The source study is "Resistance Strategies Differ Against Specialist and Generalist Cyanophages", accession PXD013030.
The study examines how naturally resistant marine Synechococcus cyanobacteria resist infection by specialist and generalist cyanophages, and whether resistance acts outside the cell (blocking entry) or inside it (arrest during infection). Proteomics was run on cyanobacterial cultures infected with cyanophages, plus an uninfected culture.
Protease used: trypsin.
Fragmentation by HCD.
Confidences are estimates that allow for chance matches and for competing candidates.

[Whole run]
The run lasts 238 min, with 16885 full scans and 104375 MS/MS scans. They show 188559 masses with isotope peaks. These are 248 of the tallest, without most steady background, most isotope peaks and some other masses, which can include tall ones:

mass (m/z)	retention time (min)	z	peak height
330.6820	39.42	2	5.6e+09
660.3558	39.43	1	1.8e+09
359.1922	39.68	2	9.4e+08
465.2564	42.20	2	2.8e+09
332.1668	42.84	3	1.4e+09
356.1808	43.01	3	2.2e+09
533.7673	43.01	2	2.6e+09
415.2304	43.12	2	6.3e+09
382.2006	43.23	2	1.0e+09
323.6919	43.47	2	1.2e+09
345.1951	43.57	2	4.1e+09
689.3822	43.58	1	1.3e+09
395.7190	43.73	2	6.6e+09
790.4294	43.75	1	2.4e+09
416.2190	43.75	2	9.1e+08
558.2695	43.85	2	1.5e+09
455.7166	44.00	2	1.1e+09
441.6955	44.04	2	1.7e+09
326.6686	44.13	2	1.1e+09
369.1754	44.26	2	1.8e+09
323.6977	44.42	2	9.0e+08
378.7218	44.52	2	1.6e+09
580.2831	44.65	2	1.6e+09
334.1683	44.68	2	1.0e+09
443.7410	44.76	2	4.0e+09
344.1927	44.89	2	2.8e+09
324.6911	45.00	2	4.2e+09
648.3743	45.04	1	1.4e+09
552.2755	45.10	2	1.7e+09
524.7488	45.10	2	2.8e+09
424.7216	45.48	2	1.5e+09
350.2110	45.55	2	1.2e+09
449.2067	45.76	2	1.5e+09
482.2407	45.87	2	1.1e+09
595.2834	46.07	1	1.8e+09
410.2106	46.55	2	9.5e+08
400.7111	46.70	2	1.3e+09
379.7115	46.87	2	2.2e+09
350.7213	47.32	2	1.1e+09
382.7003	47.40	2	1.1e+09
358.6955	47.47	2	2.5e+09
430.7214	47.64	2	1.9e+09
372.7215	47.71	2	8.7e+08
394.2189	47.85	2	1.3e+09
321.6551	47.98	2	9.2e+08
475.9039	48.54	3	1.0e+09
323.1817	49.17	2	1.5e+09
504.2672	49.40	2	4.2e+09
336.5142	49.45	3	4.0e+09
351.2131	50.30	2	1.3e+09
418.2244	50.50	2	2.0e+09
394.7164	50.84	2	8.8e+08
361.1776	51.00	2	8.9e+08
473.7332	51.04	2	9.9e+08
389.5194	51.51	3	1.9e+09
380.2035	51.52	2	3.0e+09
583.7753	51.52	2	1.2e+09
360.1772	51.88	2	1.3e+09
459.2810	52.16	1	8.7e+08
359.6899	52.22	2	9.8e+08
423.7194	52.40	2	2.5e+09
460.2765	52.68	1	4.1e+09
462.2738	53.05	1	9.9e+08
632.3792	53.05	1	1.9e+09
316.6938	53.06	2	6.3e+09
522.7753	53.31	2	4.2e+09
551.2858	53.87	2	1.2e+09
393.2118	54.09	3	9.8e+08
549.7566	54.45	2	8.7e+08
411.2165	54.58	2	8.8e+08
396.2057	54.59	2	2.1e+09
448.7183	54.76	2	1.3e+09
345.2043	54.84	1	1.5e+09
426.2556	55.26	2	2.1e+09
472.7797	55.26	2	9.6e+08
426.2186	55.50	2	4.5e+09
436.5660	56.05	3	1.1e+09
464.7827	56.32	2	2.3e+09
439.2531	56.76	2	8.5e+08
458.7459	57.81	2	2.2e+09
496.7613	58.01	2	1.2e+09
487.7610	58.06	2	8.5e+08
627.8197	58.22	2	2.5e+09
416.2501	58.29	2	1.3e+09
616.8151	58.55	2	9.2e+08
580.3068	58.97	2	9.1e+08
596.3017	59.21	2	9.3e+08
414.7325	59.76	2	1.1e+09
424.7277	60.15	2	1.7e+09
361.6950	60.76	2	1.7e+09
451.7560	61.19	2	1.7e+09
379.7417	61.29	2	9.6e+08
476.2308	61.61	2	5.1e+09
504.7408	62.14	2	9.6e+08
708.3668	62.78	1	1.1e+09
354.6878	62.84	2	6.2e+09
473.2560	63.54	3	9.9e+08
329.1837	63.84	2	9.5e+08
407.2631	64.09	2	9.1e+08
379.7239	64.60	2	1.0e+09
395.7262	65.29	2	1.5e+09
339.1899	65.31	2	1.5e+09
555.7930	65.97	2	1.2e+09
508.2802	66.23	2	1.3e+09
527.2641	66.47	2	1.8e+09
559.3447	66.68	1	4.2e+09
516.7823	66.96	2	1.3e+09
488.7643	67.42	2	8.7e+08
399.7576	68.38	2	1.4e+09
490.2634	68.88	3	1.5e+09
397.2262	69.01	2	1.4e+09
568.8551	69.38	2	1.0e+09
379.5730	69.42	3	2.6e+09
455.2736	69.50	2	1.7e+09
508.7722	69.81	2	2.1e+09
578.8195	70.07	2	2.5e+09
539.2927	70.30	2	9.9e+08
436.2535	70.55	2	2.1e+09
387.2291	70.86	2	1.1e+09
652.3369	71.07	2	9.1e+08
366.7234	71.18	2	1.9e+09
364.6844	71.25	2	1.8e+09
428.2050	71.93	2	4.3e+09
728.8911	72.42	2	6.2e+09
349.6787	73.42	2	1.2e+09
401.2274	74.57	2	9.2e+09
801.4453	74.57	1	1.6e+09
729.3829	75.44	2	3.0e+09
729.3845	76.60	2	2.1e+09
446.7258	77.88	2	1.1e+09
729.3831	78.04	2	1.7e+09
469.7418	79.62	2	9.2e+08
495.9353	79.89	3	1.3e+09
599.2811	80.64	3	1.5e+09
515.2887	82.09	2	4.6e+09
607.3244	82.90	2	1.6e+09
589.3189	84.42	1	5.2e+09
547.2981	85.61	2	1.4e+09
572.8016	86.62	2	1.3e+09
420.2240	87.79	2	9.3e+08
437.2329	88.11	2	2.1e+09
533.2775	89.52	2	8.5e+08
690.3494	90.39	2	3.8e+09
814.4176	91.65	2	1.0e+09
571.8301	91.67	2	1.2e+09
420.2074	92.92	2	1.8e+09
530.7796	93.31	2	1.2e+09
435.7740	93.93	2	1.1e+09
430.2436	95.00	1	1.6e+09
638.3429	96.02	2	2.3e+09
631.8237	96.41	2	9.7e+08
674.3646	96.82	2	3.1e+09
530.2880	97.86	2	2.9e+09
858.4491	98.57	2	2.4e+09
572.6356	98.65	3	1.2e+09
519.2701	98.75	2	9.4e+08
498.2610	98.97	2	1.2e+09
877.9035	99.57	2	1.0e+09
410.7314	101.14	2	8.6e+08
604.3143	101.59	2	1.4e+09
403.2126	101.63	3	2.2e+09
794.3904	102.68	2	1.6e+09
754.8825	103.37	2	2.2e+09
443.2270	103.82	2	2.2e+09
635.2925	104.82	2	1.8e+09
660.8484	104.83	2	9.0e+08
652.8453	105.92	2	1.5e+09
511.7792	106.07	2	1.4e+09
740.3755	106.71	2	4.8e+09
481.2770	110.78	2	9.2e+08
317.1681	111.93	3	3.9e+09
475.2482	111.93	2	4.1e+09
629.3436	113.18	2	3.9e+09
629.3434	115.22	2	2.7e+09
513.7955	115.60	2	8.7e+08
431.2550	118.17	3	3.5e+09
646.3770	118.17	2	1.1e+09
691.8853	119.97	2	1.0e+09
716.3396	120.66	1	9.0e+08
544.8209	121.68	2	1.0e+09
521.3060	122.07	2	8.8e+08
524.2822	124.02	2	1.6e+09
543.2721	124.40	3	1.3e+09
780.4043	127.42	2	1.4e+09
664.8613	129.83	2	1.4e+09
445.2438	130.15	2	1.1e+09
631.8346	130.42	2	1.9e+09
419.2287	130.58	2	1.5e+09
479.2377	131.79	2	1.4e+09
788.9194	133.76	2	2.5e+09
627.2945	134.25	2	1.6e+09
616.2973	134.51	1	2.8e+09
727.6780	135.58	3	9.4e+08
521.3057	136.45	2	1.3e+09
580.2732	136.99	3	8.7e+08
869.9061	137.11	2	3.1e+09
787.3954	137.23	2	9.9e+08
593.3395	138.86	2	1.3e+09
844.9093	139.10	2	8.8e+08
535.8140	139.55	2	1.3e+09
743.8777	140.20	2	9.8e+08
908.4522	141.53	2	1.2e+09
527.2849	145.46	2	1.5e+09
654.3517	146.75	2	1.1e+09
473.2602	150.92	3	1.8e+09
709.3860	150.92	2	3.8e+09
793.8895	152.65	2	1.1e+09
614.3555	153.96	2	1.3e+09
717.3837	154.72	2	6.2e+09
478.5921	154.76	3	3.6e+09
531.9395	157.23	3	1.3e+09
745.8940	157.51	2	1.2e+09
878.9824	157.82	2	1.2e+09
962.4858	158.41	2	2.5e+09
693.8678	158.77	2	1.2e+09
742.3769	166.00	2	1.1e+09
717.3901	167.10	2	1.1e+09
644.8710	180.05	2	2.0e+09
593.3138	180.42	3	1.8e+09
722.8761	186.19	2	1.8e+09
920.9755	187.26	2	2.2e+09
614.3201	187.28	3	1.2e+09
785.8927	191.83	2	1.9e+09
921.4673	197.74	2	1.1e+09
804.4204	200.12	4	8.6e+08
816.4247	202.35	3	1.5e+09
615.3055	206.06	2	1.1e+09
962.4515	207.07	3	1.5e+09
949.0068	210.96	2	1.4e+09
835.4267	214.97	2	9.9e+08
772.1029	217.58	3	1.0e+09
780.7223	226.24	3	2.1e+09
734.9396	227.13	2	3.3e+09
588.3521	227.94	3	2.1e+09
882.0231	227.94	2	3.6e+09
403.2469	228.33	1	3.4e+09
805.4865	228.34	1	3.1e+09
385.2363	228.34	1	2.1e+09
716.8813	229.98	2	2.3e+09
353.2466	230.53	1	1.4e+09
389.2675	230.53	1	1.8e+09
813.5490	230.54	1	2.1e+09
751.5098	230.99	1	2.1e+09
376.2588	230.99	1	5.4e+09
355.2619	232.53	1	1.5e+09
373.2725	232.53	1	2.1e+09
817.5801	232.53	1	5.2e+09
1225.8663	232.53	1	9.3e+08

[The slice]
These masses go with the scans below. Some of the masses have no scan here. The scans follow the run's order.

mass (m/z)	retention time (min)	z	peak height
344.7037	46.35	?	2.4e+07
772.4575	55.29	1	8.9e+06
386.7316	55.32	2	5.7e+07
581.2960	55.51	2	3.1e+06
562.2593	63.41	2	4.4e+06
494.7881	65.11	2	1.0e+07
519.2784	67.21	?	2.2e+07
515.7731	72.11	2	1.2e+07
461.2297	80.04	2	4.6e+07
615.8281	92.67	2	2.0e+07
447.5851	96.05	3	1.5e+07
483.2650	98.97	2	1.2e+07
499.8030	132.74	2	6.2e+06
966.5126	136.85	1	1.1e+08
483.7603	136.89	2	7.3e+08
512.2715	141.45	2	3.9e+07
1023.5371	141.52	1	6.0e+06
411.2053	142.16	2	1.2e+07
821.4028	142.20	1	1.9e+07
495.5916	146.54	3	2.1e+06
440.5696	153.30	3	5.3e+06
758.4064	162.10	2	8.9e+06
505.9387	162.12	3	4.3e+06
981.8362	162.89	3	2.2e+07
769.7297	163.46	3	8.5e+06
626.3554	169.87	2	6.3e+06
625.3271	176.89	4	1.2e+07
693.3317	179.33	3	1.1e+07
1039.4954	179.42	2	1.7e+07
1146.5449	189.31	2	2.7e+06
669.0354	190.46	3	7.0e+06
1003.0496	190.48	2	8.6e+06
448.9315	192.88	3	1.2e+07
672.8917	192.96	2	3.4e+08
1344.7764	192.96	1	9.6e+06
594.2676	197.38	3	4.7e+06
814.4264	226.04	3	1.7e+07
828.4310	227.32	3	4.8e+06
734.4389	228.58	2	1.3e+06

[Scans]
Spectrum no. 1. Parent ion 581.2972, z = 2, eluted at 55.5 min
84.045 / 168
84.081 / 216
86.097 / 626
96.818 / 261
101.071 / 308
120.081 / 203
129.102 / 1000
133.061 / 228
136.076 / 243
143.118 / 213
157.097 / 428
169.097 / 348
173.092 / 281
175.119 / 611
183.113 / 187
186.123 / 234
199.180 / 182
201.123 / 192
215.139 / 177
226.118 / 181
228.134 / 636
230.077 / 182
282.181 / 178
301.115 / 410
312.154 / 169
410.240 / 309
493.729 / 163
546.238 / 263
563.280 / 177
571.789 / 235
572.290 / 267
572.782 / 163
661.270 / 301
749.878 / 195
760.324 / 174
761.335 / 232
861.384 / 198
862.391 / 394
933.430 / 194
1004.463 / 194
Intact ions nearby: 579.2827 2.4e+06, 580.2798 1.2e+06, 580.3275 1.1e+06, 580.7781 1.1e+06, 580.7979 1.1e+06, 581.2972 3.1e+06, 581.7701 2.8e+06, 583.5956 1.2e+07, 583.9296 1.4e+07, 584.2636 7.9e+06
Peaks accounted for:
  84.045 imm E-H2O
  86.097 imm L/I
  101.071 a2
  175.119 y1
  571.789 p-H2O²⁺
  572.290 p-NH3²⁺
Candidates: {"AGREEALMQR picked at isotope +1": "30%", "none of these": "70%"}

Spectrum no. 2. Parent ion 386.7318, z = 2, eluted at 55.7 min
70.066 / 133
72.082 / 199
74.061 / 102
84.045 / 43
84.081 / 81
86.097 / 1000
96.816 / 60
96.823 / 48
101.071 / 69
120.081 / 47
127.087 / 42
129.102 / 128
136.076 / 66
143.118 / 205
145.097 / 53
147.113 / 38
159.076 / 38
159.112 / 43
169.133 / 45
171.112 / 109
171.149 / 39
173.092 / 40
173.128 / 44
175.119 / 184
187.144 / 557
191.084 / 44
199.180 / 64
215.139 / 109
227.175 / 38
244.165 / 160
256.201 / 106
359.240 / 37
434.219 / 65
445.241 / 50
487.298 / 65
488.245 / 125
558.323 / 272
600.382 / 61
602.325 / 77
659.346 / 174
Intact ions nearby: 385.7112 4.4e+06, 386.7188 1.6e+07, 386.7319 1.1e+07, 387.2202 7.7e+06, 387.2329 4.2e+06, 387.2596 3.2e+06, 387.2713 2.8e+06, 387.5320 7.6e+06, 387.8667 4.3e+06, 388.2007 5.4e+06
Peaks accounted for:
  70.066 imm P
  74.061 a1
  84.081 imm K-NH3
  86.097 imm L/I
  129.102 y1-H2O
  147.113 y1
  187.144 a2
  199.180 int LL-CO
  215.139 b2
  227.175 int LL
  244.165 y2
  445.241 y4
  558.323 y5
Candidates: {"TLLSNPK": "95%"}

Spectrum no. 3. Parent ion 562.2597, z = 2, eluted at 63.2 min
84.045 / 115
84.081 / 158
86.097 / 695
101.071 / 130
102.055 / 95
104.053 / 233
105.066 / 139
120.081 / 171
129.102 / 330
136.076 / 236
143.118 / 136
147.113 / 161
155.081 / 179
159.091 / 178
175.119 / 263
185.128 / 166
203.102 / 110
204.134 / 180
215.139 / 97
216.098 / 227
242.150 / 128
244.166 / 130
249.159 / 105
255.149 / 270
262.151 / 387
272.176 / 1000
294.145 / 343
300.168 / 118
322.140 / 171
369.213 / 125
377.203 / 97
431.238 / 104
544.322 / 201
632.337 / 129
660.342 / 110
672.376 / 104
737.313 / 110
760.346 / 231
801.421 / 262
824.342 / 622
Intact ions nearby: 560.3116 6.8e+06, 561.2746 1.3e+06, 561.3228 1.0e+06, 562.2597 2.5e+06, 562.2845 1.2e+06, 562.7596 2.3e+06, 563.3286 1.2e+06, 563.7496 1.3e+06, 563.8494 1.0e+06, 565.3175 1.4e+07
Peaks accounted for:
  84.045 imm E-H2O
  84.081 imm K-NH3
  86.097 imm L/I
  102.055 imm E
  104.053 imm M
  129.102 y1-H2O
  147.113 y1
  159.091 imm W
  272.176 a2
  300.168 b2
  737.313 y7
  760.346 y8-CH4SO
  824.342 y8
Candidates: {"WISN(deam)GAEM(ox)AK": "25%", "none of these": "75%"}

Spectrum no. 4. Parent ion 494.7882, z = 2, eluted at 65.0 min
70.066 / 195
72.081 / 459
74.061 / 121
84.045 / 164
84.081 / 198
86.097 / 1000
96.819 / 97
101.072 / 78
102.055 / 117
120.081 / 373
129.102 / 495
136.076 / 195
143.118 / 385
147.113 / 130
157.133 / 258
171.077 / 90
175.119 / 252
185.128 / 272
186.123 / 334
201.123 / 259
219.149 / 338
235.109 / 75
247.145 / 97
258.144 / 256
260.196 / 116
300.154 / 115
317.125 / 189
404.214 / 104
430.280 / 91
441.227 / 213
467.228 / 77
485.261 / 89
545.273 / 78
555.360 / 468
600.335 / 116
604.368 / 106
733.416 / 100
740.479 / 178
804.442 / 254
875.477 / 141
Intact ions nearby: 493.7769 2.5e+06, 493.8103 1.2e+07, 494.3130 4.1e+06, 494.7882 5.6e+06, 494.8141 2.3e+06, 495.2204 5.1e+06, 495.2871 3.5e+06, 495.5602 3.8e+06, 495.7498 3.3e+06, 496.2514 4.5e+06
Peaks accounted for:
  86.097 imm L/I
  157.133 a2
  175.119 y1
  185.128 b2
  733.416 y5
  804.442 y6
  875.477 y7
Candidates: {"IAAIRW(diox)AR": "45%", "AISQVETIK": "5%", "none of these": "50%"}
The evidence is split between these peptides.

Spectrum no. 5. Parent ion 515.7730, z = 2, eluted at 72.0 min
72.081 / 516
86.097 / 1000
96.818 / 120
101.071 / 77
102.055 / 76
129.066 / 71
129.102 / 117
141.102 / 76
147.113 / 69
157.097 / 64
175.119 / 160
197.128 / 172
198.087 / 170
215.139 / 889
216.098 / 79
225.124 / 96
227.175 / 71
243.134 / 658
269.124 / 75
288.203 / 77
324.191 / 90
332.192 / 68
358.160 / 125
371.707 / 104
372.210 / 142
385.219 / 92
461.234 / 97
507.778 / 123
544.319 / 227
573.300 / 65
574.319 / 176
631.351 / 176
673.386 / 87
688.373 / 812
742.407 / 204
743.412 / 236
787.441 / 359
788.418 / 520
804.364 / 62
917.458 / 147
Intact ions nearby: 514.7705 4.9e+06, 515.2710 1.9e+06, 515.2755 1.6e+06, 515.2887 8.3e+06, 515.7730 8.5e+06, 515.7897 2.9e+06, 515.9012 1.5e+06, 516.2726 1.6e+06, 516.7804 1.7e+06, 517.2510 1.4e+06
Peaks accounted for:
  72.081 imm V
  86.097 imm L/I
  175.119 y1
  227.175 b2
  358.160 y6-H2O²⁺
  573.300 y5
  804.364 y7
  917.458 y8
Candidates: {"LLAC(cam)PVSDR": "55%", "none of these": "45%"}

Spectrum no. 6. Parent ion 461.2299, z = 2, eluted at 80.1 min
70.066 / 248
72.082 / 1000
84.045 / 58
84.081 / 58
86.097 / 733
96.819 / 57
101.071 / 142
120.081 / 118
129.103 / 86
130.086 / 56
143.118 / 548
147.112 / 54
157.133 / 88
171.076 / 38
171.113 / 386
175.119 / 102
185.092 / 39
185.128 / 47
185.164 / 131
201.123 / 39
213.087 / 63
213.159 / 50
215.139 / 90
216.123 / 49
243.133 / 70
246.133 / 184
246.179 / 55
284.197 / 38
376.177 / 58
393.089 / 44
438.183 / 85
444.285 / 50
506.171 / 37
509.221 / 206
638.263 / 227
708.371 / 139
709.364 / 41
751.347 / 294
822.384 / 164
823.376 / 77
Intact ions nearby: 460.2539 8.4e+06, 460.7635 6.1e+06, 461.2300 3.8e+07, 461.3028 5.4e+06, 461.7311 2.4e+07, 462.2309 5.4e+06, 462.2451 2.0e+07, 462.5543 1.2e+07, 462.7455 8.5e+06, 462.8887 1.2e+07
Peaks accounted for: no ion series assigned
Candidates: unassigned

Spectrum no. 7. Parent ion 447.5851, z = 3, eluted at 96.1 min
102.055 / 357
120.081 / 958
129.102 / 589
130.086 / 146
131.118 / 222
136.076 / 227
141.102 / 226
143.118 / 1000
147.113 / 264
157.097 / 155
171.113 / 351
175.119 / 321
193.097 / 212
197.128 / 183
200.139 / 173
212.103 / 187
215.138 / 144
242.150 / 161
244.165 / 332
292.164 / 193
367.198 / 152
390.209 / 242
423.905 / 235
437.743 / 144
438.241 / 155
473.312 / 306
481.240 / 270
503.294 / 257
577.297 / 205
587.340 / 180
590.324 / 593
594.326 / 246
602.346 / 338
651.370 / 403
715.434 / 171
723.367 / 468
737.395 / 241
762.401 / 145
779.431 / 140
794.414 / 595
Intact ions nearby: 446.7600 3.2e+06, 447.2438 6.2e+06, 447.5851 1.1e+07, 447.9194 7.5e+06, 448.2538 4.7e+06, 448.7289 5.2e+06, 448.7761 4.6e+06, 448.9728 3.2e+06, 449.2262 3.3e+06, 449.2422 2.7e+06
Peaks accounted for:
  102.055 imm E
  129.102 y1-H2O
  130.086 y1-NH3
  141.102 a2
  147.113 y1
  244.165 y2
  423.905 y11³⁺
  473.312 y4
  602.346 y5
  715.434 y6
Candidates: {"APNLTELETKPK": "90%"}

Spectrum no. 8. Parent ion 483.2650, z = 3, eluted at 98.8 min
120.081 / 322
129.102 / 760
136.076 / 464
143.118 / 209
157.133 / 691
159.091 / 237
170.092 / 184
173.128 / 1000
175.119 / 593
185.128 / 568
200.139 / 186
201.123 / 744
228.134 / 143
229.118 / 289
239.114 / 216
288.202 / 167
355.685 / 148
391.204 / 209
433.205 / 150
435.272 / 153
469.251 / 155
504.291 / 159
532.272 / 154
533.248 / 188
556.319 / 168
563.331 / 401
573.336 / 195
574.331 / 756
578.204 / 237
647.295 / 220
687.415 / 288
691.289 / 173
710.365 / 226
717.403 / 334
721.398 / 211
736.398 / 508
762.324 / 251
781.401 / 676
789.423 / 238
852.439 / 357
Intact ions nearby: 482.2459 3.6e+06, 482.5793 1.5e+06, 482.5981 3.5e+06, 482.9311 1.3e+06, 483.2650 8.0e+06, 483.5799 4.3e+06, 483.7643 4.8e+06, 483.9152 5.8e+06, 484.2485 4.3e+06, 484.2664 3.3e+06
Peaks accounted for: no ion series assigned
Candidates: not identified

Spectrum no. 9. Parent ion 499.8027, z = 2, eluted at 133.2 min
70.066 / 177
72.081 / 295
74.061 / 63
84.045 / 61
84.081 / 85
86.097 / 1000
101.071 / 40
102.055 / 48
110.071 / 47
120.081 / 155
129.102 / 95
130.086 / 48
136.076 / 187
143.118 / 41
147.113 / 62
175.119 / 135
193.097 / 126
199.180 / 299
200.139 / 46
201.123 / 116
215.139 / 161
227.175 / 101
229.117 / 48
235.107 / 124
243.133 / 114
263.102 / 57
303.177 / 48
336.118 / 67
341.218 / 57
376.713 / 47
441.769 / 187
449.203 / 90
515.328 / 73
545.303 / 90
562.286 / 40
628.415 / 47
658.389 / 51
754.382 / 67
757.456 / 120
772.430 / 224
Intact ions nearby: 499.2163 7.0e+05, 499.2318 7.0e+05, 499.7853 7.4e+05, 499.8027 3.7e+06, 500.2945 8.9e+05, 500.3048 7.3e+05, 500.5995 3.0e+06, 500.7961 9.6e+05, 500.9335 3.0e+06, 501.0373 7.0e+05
Peaks accounted for:
  84.045 imm E-H2O
  86.097 imm L/I
  101.071 imm Q
  102.055 imm E
  175.119 y1
  199.180 a2
  215.139 int LE-CO
  227.175 b2
  243.133 int LE
  303.177 y2
  341.218 b3
  545.303 y4
  658.389 y5
  772.430 y6
Candidates: {"LINILEQR": "98%"}

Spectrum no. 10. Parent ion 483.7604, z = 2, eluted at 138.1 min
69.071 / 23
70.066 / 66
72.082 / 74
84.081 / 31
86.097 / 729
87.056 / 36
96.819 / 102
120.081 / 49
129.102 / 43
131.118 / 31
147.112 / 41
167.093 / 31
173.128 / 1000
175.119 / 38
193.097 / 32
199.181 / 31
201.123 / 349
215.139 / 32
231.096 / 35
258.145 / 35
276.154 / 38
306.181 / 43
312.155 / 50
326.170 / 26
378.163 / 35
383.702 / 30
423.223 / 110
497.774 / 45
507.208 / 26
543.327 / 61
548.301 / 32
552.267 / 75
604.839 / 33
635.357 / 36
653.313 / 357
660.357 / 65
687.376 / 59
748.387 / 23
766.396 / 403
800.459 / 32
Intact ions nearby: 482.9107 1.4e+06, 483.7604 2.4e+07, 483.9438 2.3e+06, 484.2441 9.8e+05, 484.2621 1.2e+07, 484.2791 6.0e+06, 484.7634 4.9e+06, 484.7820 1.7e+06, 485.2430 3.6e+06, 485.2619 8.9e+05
Peaks accounted for:
  84.081 imm K-NH3
  86.097 imm L/I
  120.081 imm F
  129.102 y1-H2O
  147.112 y1
  173.128 a2
  201.123 b2
  215.139 int IT
  231.096 int TE
  258.145 y2-H2O
  276.154 y2
  378.163 int TEF
  383.702 y6²⁺
  423.223 y3
  507.208 int TEFE
  552.267 y4
  653.313 y5
  748.387 y6-H2O
  766.396 y6
Candidates: {"SLITEFEK": "99%"}

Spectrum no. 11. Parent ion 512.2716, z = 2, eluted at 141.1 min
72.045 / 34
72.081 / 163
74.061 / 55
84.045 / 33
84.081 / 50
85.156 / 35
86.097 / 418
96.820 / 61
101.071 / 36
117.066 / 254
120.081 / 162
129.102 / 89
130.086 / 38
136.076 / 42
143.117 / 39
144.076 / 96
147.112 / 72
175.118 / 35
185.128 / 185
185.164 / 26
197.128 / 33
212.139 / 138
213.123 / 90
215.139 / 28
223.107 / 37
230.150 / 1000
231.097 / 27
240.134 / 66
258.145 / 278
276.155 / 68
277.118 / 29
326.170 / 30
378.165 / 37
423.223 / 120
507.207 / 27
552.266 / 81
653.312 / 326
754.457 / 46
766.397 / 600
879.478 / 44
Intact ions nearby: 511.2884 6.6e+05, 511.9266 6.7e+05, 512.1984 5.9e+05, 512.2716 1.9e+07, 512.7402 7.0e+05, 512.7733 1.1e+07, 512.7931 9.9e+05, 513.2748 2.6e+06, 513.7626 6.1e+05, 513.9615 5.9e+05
Relative to scan 10, this peptide measures about 57.02 Da heavier. Recurring here: scan 10's y1, y2, y3, y4, y5 and y6. Shifted by that mass: that scan's b2 to 258.145.
Peaks accounted for:
  74.061 imm T
  84.045 imm E-H2O
  84.081 imm K-NH3
  86.097 imm L/I
  117.066 a1
  120.081 imm F
  129.102 y1-H2O
  130.086 y1-NH3
  147.112 y1
  197.128 int IT-H2O
  215.139 int IT
  230.150 a2
  231.097 int TE
  240.134 b2-H2O
  258.145 b2
  276.155 y2
  277.118 int EF
  378.165 int TEF
  423.223 y3
  507.207 int TEFE
  552.266 y4
  653.312 y5
  766.397 y6
  879.478 y7
Candidates: {"(cam)-SLITEFEK": "85%", "none of these": "15%"}

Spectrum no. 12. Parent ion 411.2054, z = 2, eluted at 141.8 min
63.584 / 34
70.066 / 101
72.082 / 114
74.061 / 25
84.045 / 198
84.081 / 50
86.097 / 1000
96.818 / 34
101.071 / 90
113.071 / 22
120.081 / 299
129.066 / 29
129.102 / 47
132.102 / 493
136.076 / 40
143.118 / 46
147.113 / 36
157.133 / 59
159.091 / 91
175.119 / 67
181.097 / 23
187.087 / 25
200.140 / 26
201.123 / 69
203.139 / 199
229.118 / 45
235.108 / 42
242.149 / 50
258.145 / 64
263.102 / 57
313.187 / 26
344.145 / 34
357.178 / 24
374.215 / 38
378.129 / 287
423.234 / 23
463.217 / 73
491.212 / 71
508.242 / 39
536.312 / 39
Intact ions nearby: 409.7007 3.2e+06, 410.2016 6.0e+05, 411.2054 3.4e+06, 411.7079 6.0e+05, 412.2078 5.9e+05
Peaks accounted for:
  84.045 imm Q-NH3
  86.097 imm L/I
  101.071 imm Q
  120.081 imm F
  132.102 y1
  201.123 int DL-CO
  203.139 y2
  229.118 int DL
  235.108 a2
  242.149 int LQ
  263.102 b2
  313.187 y3-H2O
  344.145 int DDL
  357.178 int DLQ
  378.129 b3
  463.217 a4
  491.212 b4
Candidates: {"FDDLQAL": "95%"}

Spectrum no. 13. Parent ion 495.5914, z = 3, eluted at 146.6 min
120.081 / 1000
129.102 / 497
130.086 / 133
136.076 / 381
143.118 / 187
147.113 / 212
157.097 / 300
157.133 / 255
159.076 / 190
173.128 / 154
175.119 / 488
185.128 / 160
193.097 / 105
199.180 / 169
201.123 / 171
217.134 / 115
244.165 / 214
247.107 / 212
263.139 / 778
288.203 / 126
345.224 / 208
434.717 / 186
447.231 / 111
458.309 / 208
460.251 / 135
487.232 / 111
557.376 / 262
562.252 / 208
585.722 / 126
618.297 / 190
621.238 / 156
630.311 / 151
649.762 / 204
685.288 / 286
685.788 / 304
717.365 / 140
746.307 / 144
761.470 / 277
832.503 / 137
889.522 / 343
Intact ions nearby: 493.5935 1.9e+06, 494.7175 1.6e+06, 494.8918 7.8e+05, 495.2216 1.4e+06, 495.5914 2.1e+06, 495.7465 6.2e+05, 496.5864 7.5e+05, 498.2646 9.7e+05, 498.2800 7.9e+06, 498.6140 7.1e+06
Peaks accounted for: no ion series assigned
Candidates: unknown

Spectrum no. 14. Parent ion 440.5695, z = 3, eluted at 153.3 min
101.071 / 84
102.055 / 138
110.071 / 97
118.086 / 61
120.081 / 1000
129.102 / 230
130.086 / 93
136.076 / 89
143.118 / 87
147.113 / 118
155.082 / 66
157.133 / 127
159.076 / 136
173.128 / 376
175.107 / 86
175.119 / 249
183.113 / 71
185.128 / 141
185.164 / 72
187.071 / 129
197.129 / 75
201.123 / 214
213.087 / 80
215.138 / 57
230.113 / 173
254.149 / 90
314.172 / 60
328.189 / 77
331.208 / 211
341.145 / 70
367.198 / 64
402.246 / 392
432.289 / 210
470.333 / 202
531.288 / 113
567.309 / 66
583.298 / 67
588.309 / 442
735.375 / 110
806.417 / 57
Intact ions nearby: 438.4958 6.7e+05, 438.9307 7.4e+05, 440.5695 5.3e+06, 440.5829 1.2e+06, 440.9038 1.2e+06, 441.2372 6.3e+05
Peaks accounted for:
  102.055 imm E
  120.081 imm F
  157.133 int LA-CO
  159.076 int GE-CO
  173.128 a2
  175.119 y1
  183.113 b2-H2O
  185.128 int LA
  187.071 int GE
  201.123 b2
  314.172 int LAE
  331.208 y3
  402.246 y4
  531.288 y5
  567.309 b6-H2O
  588.309 y6
  735.375 y7
  806.417 y8
Candidates: {"TVLAEAFGEAGVR": "99%"}

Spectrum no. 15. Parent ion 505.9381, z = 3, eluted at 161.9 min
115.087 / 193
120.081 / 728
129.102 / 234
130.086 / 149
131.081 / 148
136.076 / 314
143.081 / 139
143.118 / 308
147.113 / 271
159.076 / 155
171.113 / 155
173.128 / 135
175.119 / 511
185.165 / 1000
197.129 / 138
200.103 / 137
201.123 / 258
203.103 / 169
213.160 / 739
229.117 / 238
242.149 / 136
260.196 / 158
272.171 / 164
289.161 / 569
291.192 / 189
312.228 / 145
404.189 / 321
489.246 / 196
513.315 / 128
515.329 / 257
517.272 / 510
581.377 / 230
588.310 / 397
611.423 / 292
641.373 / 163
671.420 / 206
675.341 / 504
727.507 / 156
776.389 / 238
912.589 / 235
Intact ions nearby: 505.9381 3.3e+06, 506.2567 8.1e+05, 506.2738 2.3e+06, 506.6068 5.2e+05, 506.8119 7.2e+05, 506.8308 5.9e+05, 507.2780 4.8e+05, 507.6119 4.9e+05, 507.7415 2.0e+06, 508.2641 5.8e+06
Peaks accounted for:
  131.081 int SA-CO
  159.076 int SA
  175.119 y1
  185.165 a2
  201.123 int LD-CO
  213.160 b2
  229.117 int LD
  289.161 y2
  312.228 b3
  404.189 y3
  517.272 y4
  588.310 y5
  675.341 y6
  776.389 y7
Candidates: {"VLVLDEATSALDNR": "99%"}

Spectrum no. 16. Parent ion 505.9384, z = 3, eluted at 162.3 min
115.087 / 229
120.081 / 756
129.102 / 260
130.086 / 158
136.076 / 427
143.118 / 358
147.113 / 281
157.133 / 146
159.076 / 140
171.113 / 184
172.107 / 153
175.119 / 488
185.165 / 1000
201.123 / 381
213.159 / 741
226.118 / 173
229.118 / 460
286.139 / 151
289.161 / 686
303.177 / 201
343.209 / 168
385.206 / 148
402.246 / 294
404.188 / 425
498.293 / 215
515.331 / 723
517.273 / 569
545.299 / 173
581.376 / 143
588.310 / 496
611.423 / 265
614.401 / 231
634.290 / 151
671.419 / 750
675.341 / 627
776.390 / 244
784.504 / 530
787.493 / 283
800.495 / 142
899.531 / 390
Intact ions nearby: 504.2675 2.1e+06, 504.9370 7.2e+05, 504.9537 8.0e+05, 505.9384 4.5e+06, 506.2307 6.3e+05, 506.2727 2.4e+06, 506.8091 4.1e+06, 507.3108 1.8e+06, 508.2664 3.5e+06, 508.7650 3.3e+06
Same precursor as scan 15 and at about the same time. Recurring here: scan 15's b2, y1, y2, y3, y4, y5, y6 and y7.
Peaks accounted for:
  175.119 y1
  185.165 a2
  213.159 b2
  289.161 y2
  404.188 y3
  517.273 y4
  588.310 y5
  675.341 y6
  776.390 y7
Candidates: {"VLVLDEATSALDNR": "99%"}
Further peaks fit a co-eluting peptide: IDLGVLVAGR, 2+, precursor 506.81. Ions: b2 229.118, y3 303.177, y4 402.246, b5 498.293, y5 515.331, y6 614.401, y7 671.419, y8 784.504, y9 899.531

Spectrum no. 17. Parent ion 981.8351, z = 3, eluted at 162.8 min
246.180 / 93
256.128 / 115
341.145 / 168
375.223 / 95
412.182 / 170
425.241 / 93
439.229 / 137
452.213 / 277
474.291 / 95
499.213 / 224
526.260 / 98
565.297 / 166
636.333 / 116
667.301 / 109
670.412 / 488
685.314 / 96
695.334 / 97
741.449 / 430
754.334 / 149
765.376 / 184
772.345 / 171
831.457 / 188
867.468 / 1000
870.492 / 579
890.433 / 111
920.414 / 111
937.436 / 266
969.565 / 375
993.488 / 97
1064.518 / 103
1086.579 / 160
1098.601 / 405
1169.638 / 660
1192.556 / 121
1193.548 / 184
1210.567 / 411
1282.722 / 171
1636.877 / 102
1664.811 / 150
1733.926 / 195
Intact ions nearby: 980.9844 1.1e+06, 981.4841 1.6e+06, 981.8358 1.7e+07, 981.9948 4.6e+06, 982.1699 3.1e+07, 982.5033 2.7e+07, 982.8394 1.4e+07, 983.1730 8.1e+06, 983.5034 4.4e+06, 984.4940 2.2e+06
Peaks accounted for:
  246.180 y2
  256.128 b3-H2O
  341.145 int PNE
  375.223 y3
  412.182 int PNEA
  425.241 int PVVE
  439.229 int PVNQ
  452.213 int QPPE
  474.291 y4
  499.213 int PNEAS
  565.297 int PPEQI
  636.333 int PPEQIA
  667.301 b7-H2O
  670.412 y6
  685.314 b7
  741.449 y7
  754.334 b8-H2O
  772.345 b8
  867.468 y16²⁺
  870.492 y8
  969.565 y9
  1086.579 y20²⁺
  1098.601 y10
  1169.638 y11
  1192.556 b12-H2O
  1193.548 b12-NH3
  1210.567 b12
  1282.722 y12
  1636.877 y15
  1733.926 y16
Candidates: {"SSVPNEASPVNQPPEQIAEVEAPVVEVK": "99%"}

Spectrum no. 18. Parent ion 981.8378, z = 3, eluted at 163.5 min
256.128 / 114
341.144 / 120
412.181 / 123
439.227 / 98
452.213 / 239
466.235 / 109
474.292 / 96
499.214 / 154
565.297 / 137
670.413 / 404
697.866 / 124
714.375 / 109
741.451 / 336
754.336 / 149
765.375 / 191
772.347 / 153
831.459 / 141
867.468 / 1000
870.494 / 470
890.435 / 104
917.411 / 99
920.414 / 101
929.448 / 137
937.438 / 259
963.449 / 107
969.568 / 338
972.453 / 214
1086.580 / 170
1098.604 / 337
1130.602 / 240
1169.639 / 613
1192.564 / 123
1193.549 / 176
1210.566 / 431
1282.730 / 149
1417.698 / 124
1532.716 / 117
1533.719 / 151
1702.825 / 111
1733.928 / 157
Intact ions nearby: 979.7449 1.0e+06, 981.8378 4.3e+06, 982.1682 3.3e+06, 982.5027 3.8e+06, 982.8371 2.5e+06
Same precursor as scan 17. The peaks in common include that scan's y8, y9, y10, y11, y12, y16, y16²⁺ and y20²⁺.
Peaks accounted for:
  256.128 b3-H2O
  341.144 int PNE
  412.181 int PNEA
  439.227 int PVNQ
  452.213 int QPPE
  474.292 y4
  499.214 int PNEAS
  565.297 int PPEQI
  670.413 y6
  741.451 y7
  754.336 b8-H2O
  772.347 b8
  867.468 y16²⁺
  870.494 y8
  969.568 y9
  1086.580 y20²⁺
  1098.604 y10
  1169.639 y11
  1192.564 b12-H2O
  1193.549 b12-NH3
  1210.566 b12
  1282.730 y12
  1533.719 b15
  1733.928 y16
Candidates: {"SSVPNEASPVNQPPEQIAEVEAPVVEVK": "90%"}

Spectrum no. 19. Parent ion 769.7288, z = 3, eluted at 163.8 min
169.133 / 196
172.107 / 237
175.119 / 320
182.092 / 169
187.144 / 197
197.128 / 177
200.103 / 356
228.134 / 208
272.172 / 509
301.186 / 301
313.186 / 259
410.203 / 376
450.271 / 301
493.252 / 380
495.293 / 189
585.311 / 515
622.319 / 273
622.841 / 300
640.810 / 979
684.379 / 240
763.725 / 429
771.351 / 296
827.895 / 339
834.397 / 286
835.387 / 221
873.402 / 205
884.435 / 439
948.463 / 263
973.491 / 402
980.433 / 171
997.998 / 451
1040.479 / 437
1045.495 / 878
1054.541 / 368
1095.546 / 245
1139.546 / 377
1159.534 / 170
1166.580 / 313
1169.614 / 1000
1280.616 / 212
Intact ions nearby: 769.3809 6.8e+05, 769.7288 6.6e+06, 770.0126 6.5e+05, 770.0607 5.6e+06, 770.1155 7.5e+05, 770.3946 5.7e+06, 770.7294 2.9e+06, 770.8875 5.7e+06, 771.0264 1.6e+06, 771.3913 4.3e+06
Peaks accounted for: no ion series assigned
Candidates: no confident match

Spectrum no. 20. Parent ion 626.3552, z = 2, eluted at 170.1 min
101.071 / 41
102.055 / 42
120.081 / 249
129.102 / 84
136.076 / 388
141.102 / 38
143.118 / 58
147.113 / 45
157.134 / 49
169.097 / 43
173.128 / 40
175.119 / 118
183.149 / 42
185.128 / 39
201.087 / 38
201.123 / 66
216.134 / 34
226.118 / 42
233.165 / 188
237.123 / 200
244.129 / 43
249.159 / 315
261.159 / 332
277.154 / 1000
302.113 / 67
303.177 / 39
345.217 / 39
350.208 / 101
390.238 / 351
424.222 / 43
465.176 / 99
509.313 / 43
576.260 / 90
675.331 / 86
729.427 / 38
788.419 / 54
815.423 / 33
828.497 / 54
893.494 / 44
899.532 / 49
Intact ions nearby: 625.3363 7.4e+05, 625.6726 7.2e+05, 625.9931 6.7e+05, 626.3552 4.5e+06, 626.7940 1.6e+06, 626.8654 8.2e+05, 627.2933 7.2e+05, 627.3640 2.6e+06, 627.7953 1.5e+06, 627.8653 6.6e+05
Peaks accounted for: no ion series assigned
Candidates: unknown

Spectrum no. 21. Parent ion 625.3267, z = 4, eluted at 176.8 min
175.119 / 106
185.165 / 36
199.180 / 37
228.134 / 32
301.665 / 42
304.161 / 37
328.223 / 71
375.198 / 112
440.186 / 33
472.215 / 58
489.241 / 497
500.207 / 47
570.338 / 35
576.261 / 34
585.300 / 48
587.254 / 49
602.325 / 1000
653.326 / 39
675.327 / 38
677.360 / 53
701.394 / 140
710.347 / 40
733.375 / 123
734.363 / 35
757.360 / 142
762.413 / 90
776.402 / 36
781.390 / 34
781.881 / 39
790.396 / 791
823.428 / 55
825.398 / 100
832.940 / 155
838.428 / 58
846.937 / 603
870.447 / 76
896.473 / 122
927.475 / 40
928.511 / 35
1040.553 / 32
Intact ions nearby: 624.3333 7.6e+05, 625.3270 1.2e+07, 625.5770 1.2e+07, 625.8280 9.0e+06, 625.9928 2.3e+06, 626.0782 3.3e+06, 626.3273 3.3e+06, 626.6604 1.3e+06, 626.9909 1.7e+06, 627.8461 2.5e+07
Peaks accounted for: no ion series assigned
Candidates: unassigned

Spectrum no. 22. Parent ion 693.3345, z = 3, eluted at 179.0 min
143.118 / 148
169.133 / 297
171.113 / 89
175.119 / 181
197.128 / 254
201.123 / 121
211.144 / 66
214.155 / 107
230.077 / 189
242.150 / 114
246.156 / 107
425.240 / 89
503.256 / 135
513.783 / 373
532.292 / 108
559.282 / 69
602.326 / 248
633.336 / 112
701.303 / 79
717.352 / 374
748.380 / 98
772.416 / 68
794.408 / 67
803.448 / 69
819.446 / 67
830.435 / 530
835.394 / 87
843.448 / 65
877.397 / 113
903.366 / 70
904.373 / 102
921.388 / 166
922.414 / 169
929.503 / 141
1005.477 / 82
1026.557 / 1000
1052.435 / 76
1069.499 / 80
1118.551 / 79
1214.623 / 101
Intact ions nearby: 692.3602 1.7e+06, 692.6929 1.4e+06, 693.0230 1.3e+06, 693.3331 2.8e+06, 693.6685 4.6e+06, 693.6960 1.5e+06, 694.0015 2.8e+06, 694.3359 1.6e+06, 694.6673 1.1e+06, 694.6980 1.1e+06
Peaks accounted for:
  169.133 int PV-CO
  175.119 y1
  197.128 int PV
  211.144 int PL
  230.077 b2
  246.156 y2
  425.240 int PVLD
  503.256 y4
  513.783 y9²⁺
  602.326 y5
  701.303 b7
  717.352 y6
  794.408 y14²⁺
  830.435 y7
  904.373 b9-NH3
  921.388 b9
  929.503 y8
  1026.557 y9
  1052.435 b10
  1214.623 y11
Candidates: {"NDSSSPLYGMPVLDVQEAR": "99%"}

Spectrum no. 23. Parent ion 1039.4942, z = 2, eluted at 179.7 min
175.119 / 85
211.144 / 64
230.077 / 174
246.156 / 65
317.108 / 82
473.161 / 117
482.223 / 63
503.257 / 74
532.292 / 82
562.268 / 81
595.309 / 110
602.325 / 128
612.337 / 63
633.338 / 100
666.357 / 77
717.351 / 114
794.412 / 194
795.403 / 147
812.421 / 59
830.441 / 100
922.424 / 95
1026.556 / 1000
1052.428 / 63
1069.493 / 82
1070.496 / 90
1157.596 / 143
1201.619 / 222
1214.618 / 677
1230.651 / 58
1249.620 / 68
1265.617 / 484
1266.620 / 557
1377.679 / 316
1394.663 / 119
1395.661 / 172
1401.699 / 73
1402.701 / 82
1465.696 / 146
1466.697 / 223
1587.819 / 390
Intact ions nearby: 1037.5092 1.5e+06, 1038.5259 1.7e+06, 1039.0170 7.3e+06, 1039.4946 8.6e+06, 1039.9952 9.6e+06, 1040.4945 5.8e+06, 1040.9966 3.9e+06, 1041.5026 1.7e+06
The same neutral mass as scan 22, at another charge. Shared peaks include scan 22's y2, y4, y5, y6, y7, y9, y11 and y14²⁺.
Peaks accounted for:
  175.119 y1
  211.144 int PL
  230.077 b2
  246.156 y2
  317.108 b3
  473.161 b5-H2O
  503.257 y4
  562.268 int PLYGM
  602.325 y5
  717.351 y6
  794.412 y14²⁺
  812.421 y7-H2O
  830.441 y7
  1026.556 y9
  1052.428 b10
  1157.596 y10
  1214.618 y11
  1377.679 y12
  1587.819 y14
Candidates: {"NDSSSPLYGMPVLDVQEAR": "99%"}

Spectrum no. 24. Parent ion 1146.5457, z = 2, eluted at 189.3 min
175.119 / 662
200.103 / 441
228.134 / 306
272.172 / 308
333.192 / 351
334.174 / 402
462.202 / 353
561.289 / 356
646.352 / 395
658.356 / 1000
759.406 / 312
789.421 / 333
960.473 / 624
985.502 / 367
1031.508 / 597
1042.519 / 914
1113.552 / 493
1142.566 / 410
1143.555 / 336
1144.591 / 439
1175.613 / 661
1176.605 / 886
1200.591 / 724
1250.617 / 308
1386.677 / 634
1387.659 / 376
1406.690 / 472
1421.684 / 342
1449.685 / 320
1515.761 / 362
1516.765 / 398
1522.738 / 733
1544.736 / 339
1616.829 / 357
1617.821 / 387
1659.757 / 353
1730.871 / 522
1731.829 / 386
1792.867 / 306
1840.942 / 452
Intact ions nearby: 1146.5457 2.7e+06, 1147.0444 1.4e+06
Peaks accounted for:
  333.192 y2
  334.174 b3
  658.356 y5
  759.406 y6
  985.502 y8
  1042.519 y9
  1113.552 y10
  1200.591 y11
  1386.677 y12
  1544.736 y14
  1659.757 y15
Candidates: {"LGYVEADGTWSAGPETPLDWK": "99%"}

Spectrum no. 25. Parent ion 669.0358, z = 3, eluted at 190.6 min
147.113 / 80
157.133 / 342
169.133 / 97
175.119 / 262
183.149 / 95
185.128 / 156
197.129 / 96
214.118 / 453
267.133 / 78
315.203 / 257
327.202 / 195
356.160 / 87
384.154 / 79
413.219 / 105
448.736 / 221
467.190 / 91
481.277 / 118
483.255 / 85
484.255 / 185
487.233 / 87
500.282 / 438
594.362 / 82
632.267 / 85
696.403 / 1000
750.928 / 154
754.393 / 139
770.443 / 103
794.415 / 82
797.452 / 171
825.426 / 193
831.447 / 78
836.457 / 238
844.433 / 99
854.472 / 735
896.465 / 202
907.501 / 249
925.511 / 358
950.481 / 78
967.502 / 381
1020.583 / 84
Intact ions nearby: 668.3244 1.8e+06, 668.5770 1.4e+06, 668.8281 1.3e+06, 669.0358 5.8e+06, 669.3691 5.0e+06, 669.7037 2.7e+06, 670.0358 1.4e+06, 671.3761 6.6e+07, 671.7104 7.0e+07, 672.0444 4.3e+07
Peaks accounted for:
  157.133 int AL-CO
  169.133 int PV-CO
  175.119 y1
  185.128 int AL
  197.129 int PV
  214.118 b2
  327.202 b3
  481.277 int PLGAAA
  483.255 y4-NH3
  484.255 int IC(cam)PL
  487.233 b4
  500.282 y4
  696.403 y6
  750.928 y16-H2O²⁺
  754.393 b7
  797.452 y7
  825.426 b8
  836.457 y8-H2O
  854.472 y8
  896.465 b9
  907.501 y9-H2O
  925.511 y9
  950.481 b10-NH3
  967.502 b10
  1020.583 y10-H2O
Candidates: {"VNIC(cam)PLGAAALAGTPVPIDR": "99%"}

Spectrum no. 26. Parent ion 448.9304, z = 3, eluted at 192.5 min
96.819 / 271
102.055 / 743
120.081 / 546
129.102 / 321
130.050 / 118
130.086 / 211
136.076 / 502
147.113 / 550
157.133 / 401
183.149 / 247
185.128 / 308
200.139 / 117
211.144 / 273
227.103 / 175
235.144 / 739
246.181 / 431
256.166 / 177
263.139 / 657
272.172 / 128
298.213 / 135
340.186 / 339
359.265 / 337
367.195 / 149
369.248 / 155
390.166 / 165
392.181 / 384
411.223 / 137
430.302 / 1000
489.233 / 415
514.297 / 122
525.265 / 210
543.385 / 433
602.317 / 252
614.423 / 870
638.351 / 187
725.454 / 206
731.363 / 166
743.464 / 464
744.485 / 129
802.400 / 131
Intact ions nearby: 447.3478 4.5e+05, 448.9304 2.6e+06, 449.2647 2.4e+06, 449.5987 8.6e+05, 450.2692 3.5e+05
Peaks accounted for:
  102.055 imm E
  129.102 y1-H2O
  130.086 y1-NH3
  136.076 imm Y
  147.113 y1
  157.133 int AI-CO
  183.149 int PL-CO
  185.128 int AI
  211.144 int PL
  227.103 int EP
  235.144 a2
  246.181 y2
  256.166 int AIA
  263.139 b2
  298.213 int IAL
  340.186 int EPL
  359.265 y3
  369.248 int AIAL
  390.166 int YEP
  392.181 b3
  411.223 int PLEA
  430.302 y4
  489.233 b4
  543.385 y5
  602.317 b5
  614.423 y6
  725.454 y7-H2O
  731.363 b6
  743.464 y7
  802.400 b7
Candidates: {"VYEPLEAIALVK": "99%"}

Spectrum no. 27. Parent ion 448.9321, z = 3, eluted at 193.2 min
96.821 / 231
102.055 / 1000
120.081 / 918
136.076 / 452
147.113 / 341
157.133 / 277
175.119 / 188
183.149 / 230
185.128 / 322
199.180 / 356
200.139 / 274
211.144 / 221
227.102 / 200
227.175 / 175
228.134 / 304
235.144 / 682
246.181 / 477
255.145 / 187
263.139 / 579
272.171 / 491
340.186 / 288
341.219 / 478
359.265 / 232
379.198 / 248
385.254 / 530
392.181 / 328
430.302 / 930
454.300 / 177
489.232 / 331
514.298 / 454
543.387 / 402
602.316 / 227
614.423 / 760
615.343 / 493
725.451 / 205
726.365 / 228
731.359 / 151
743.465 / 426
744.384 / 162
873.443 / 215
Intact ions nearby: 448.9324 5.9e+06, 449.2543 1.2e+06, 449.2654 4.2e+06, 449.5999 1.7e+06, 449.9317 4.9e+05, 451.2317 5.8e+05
The same precursor as scan 26. Recurring here: that scan's b6, y1, y2, y3, y4, y5, y6 and y7.
Peaks accounted for:
  102.055 imm E
  136.076 imm Y
  147.113 y1
  157.133 int AI-CO
  183.149 int PL-CO
  185.128 int AI
  211.144 int PL
  227.102 int EP
  235.144 a2
  246.181 y2
  263.139 b2
  340.186 int EPL
  359.265 y3
  392.181 b3
  430.302 y4
  489.232 b4
  543.387 y5
  602.316 b5
  614.423 y6
  725.451 y7-H2O
  731.359 b6
  743.465 y7
Candidates: {"VYEPLEAIALVK": "99%"}
Further peaks fit a co-eluting peptide: LLNLFETELPR, 3+, precursor 448.92. Ions: y1 175.119, b2 227.175, y2 272.171, b3 341.219, y3 385.254, b4 454.300, y4 514.298, y5 615.343, y6 744.384

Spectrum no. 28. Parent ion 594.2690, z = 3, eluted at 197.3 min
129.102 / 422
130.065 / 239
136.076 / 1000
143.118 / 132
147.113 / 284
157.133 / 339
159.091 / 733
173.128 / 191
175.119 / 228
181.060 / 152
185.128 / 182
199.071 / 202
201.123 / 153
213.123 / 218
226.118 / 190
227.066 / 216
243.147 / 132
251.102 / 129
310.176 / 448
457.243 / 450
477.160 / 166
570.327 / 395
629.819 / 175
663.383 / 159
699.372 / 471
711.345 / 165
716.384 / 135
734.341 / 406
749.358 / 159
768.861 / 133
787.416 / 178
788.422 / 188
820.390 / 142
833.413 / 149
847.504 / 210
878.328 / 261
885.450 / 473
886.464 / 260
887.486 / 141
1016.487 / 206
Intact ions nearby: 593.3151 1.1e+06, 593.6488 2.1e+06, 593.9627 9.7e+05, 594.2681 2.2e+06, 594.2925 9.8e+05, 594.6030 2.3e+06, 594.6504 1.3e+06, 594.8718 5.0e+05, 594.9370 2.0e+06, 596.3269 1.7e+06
Peaks accounted for:
  129.102 y1-H2O
  136.076 imm Y
  147.113 y1
  159.091 imm W
  227.066 b2-H2O
  310.176 y2
  457.243 y3
  570.327 y4
  629.819 y9²⁺
  699.372 y5
  711.345 y10²⁺
  768.861 y11²⁺
  878.328 b7-H2O
  885.450 y6
  1016.487 y7
Candidates: {"EDDYNKMWEIFYK": "99%"}

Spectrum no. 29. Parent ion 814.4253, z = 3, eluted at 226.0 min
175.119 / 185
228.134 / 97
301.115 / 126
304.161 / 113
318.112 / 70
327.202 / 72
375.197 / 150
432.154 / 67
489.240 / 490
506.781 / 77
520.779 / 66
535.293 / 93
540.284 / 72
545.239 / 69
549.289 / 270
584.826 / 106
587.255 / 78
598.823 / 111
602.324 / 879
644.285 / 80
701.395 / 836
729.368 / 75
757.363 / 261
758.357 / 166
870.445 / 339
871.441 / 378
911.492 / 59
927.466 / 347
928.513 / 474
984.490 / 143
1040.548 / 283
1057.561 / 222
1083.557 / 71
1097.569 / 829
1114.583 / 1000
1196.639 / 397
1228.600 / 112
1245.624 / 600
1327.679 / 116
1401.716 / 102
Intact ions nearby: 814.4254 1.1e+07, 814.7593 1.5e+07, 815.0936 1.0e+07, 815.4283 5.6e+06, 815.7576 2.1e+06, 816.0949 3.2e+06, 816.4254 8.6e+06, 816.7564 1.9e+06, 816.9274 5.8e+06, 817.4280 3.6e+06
Peaks accounted for:
  175.119 y1
  228.134 int NL
  301.115 int GEN
  304.161 y2
  318.112 int MGE
  327.202 int NLV
  375.197 y3
  432.154 int MGEN
  489.240 y4
  520.779 b10²⁺
  540.284 b11-H2O²⁺
  549.289 b11²⁺
  587.255 b5
  598.823 b12²⁺
  602.324 y5
  701.395 y6
  729.368 a7
  757.363 b7
  870.445 b8
  871.441 b8+i
  911.492 y8-NH3
  927.466 b9
  928.513 y8
  1040.548 b10
  1057.561 y9
  1097.569 b11
  1114.583 y10
  1196.639 b12
  1228.600 y11-NH3
  1245.624 y11
  1327.679 b13
  1401.716 y13
Candidates: {"SQSHFGLIGLGVMGENLVLNAER": "99%"}

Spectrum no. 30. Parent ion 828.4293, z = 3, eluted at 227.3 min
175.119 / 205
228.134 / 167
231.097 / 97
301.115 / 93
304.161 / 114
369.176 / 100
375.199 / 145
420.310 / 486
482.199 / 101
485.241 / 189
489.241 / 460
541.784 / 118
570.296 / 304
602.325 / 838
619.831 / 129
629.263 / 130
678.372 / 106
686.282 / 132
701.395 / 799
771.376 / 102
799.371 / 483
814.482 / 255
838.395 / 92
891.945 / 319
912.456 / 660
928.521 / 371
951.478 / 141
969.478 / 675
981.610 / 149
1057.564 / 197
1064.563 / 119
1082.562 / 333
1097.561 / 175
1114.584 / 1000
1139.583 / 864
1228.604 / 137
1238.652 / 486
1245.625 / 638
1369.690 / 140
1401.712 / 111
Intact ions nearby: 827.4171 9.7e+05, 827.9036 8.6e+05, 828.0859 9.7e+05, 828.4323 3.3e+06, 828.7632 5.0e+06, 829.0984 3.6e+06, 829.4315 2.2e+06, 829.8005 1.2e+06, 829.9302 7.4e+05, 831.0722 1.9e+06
Against scan 29, the neutral mass is about 42.01 Da heavier. The peaks in common include that scan's y4, y5, y6, y8, y9, y10, y11 and y13. Moved by the same mass: that scan's b5 to 629.263, b7 to 799.371, b8 to 912.456, b9 to 969.478, b10 to 1082.562.
Peaks accounted for:
  175.119 y1
  228.134 int NL
  301.115 int GEN
  304.161 y2
  375.199 y3
  482.199 b4
  485.241 b9²⁺
  489.241 y4
  541.784 b10²⁺
  570.296 b11²⁺
  602.325 y5
  619.831 b12²⁺
  629.263 b5
  686.282 b6
  701.395 y6
  771.376 a7
  799.371 b7
  814.482 y7
  891.945 b17²⁺
  912.456 b8
  928.521 y8
  969.478 b9
  1057.564 y9
  1082.562 b10
  1097.561 y10-NH3
  1114.584 y10
  1139.583 b11
  1228.604 y11-NH3
  1238.652 b12
  1245.625 y11
  1369.690 b13
  1401.712 y13
Candidates: {"(ac)-SQSHFGLIGLGVMGENLVLNAER": "99%"}

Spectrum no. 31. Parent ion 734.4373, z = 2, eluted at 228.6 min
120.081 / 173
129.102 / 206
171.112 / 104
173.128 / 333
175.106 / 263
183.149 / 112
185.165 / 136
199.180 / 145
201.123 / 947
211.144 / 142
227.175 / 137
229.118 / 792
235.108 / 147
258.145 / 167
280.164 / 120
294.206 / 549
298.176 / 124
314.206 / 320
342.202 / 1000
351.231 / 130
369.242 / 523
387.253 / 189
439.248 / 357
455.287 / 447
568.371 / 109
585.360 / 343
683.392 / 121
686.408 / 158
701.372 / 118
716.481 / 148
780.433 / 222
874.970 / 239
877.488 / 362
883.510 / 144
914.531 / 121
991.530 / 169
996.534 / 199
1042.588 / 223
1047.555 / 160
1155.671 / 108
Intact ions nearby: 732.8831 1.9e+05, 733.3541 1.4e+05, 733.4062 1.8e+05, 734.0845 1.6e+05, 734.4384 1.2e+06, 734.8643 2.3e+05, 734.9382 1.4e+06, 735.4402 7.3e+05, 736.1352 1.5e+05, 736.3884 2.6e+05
Peaks accounted for:
  171.112 int LG
  175.106 y2
  183.149 int PL-CO
  199.180 int IL-CO
  201.123 a2
  211.144 int PL
  227.175 int IL
  229.118 b2
  258.145 int SLG
  280.164 int VTP-H2O
  298.176 int VTP
  314.206 a3
  342.202 b3
  455.287 b4
  568.371 b5
  585.360 y6
  683.392 b6
  686.408 y7
  883.510 b8
Candidates: {"DILLLDVTPLSLGV": "99%"}

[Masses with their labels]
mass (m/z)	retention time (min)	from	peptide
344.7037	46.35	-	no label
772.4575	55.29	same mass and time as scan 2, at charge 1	TLLSNPK
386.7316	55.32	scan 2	TLLSNPK
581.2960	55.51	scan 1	AGREEALMQR picked at isotope +1 (only a guess)
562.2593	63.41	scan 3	WISN(deam)GAEM(ox)AK (only a guess)
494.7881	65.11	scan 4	IAAIRW(diox)AR (only a guess)
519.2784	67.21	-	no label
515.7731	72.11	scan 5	LLAC(cam)PVSDR (uncertain)
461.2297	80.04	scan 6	no label
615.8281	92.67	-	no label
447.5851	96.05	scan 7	APNLTELETKPK
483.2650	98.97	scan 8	no label
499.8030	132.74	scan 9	LINILEQR
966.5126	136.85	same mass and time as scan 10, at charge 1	SLITEFEK
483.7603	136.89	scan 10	SLITEFEK
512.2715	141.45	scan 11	(cam)-SLITEFEK
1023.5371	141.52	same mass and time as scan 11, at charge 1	(cam)-SLITEFEK
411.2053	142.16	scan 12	FDDLQAL
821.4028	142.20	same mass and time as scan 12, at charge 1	FDDLQAL
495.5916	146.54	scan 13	no label
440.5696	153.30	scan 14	TVLAEAFGEAGVR
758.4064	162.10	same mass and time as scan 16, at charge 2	VLVLDEATSALDNR
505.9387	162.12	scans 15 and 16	VLVLDEATSALDNR
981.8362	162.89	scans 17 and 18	SSVPNEASPVNQPPEQIAEVEAPVVEVK
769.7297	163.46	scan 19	no label
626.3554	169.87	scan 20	no label
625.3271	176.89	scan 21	no label
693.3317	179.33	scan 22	NDSSSPLYGMPVLDVQEAR
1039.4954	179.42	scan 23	NDSSSPLYGMPVLDVQEAR
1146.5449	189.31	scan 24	LGYVEADGTWSAGPETPLDWK
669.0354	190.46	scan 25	VNIC(cam)PLGAAALAGTPVPIDR
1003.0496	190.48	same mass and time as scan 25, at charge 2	VNIC(cam)PLGAAALAGTPVPIDR
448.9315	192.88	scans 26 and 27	VYEPLEAIALVK
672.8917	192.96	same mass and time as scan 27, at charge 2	VYEPLEAIALVK
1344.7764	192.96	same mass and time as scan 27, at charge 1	VYEPLEAIALVK
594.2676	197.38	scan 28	EDDYNKMWEIFYK
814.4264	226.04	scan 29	SQSHFGLIGLGVMGENLVLNAER
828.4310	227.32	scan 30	(ac)-SQSHFGLIGLGVMGENLVLNAER
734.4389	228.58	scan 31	DILLLDVTPLSLGV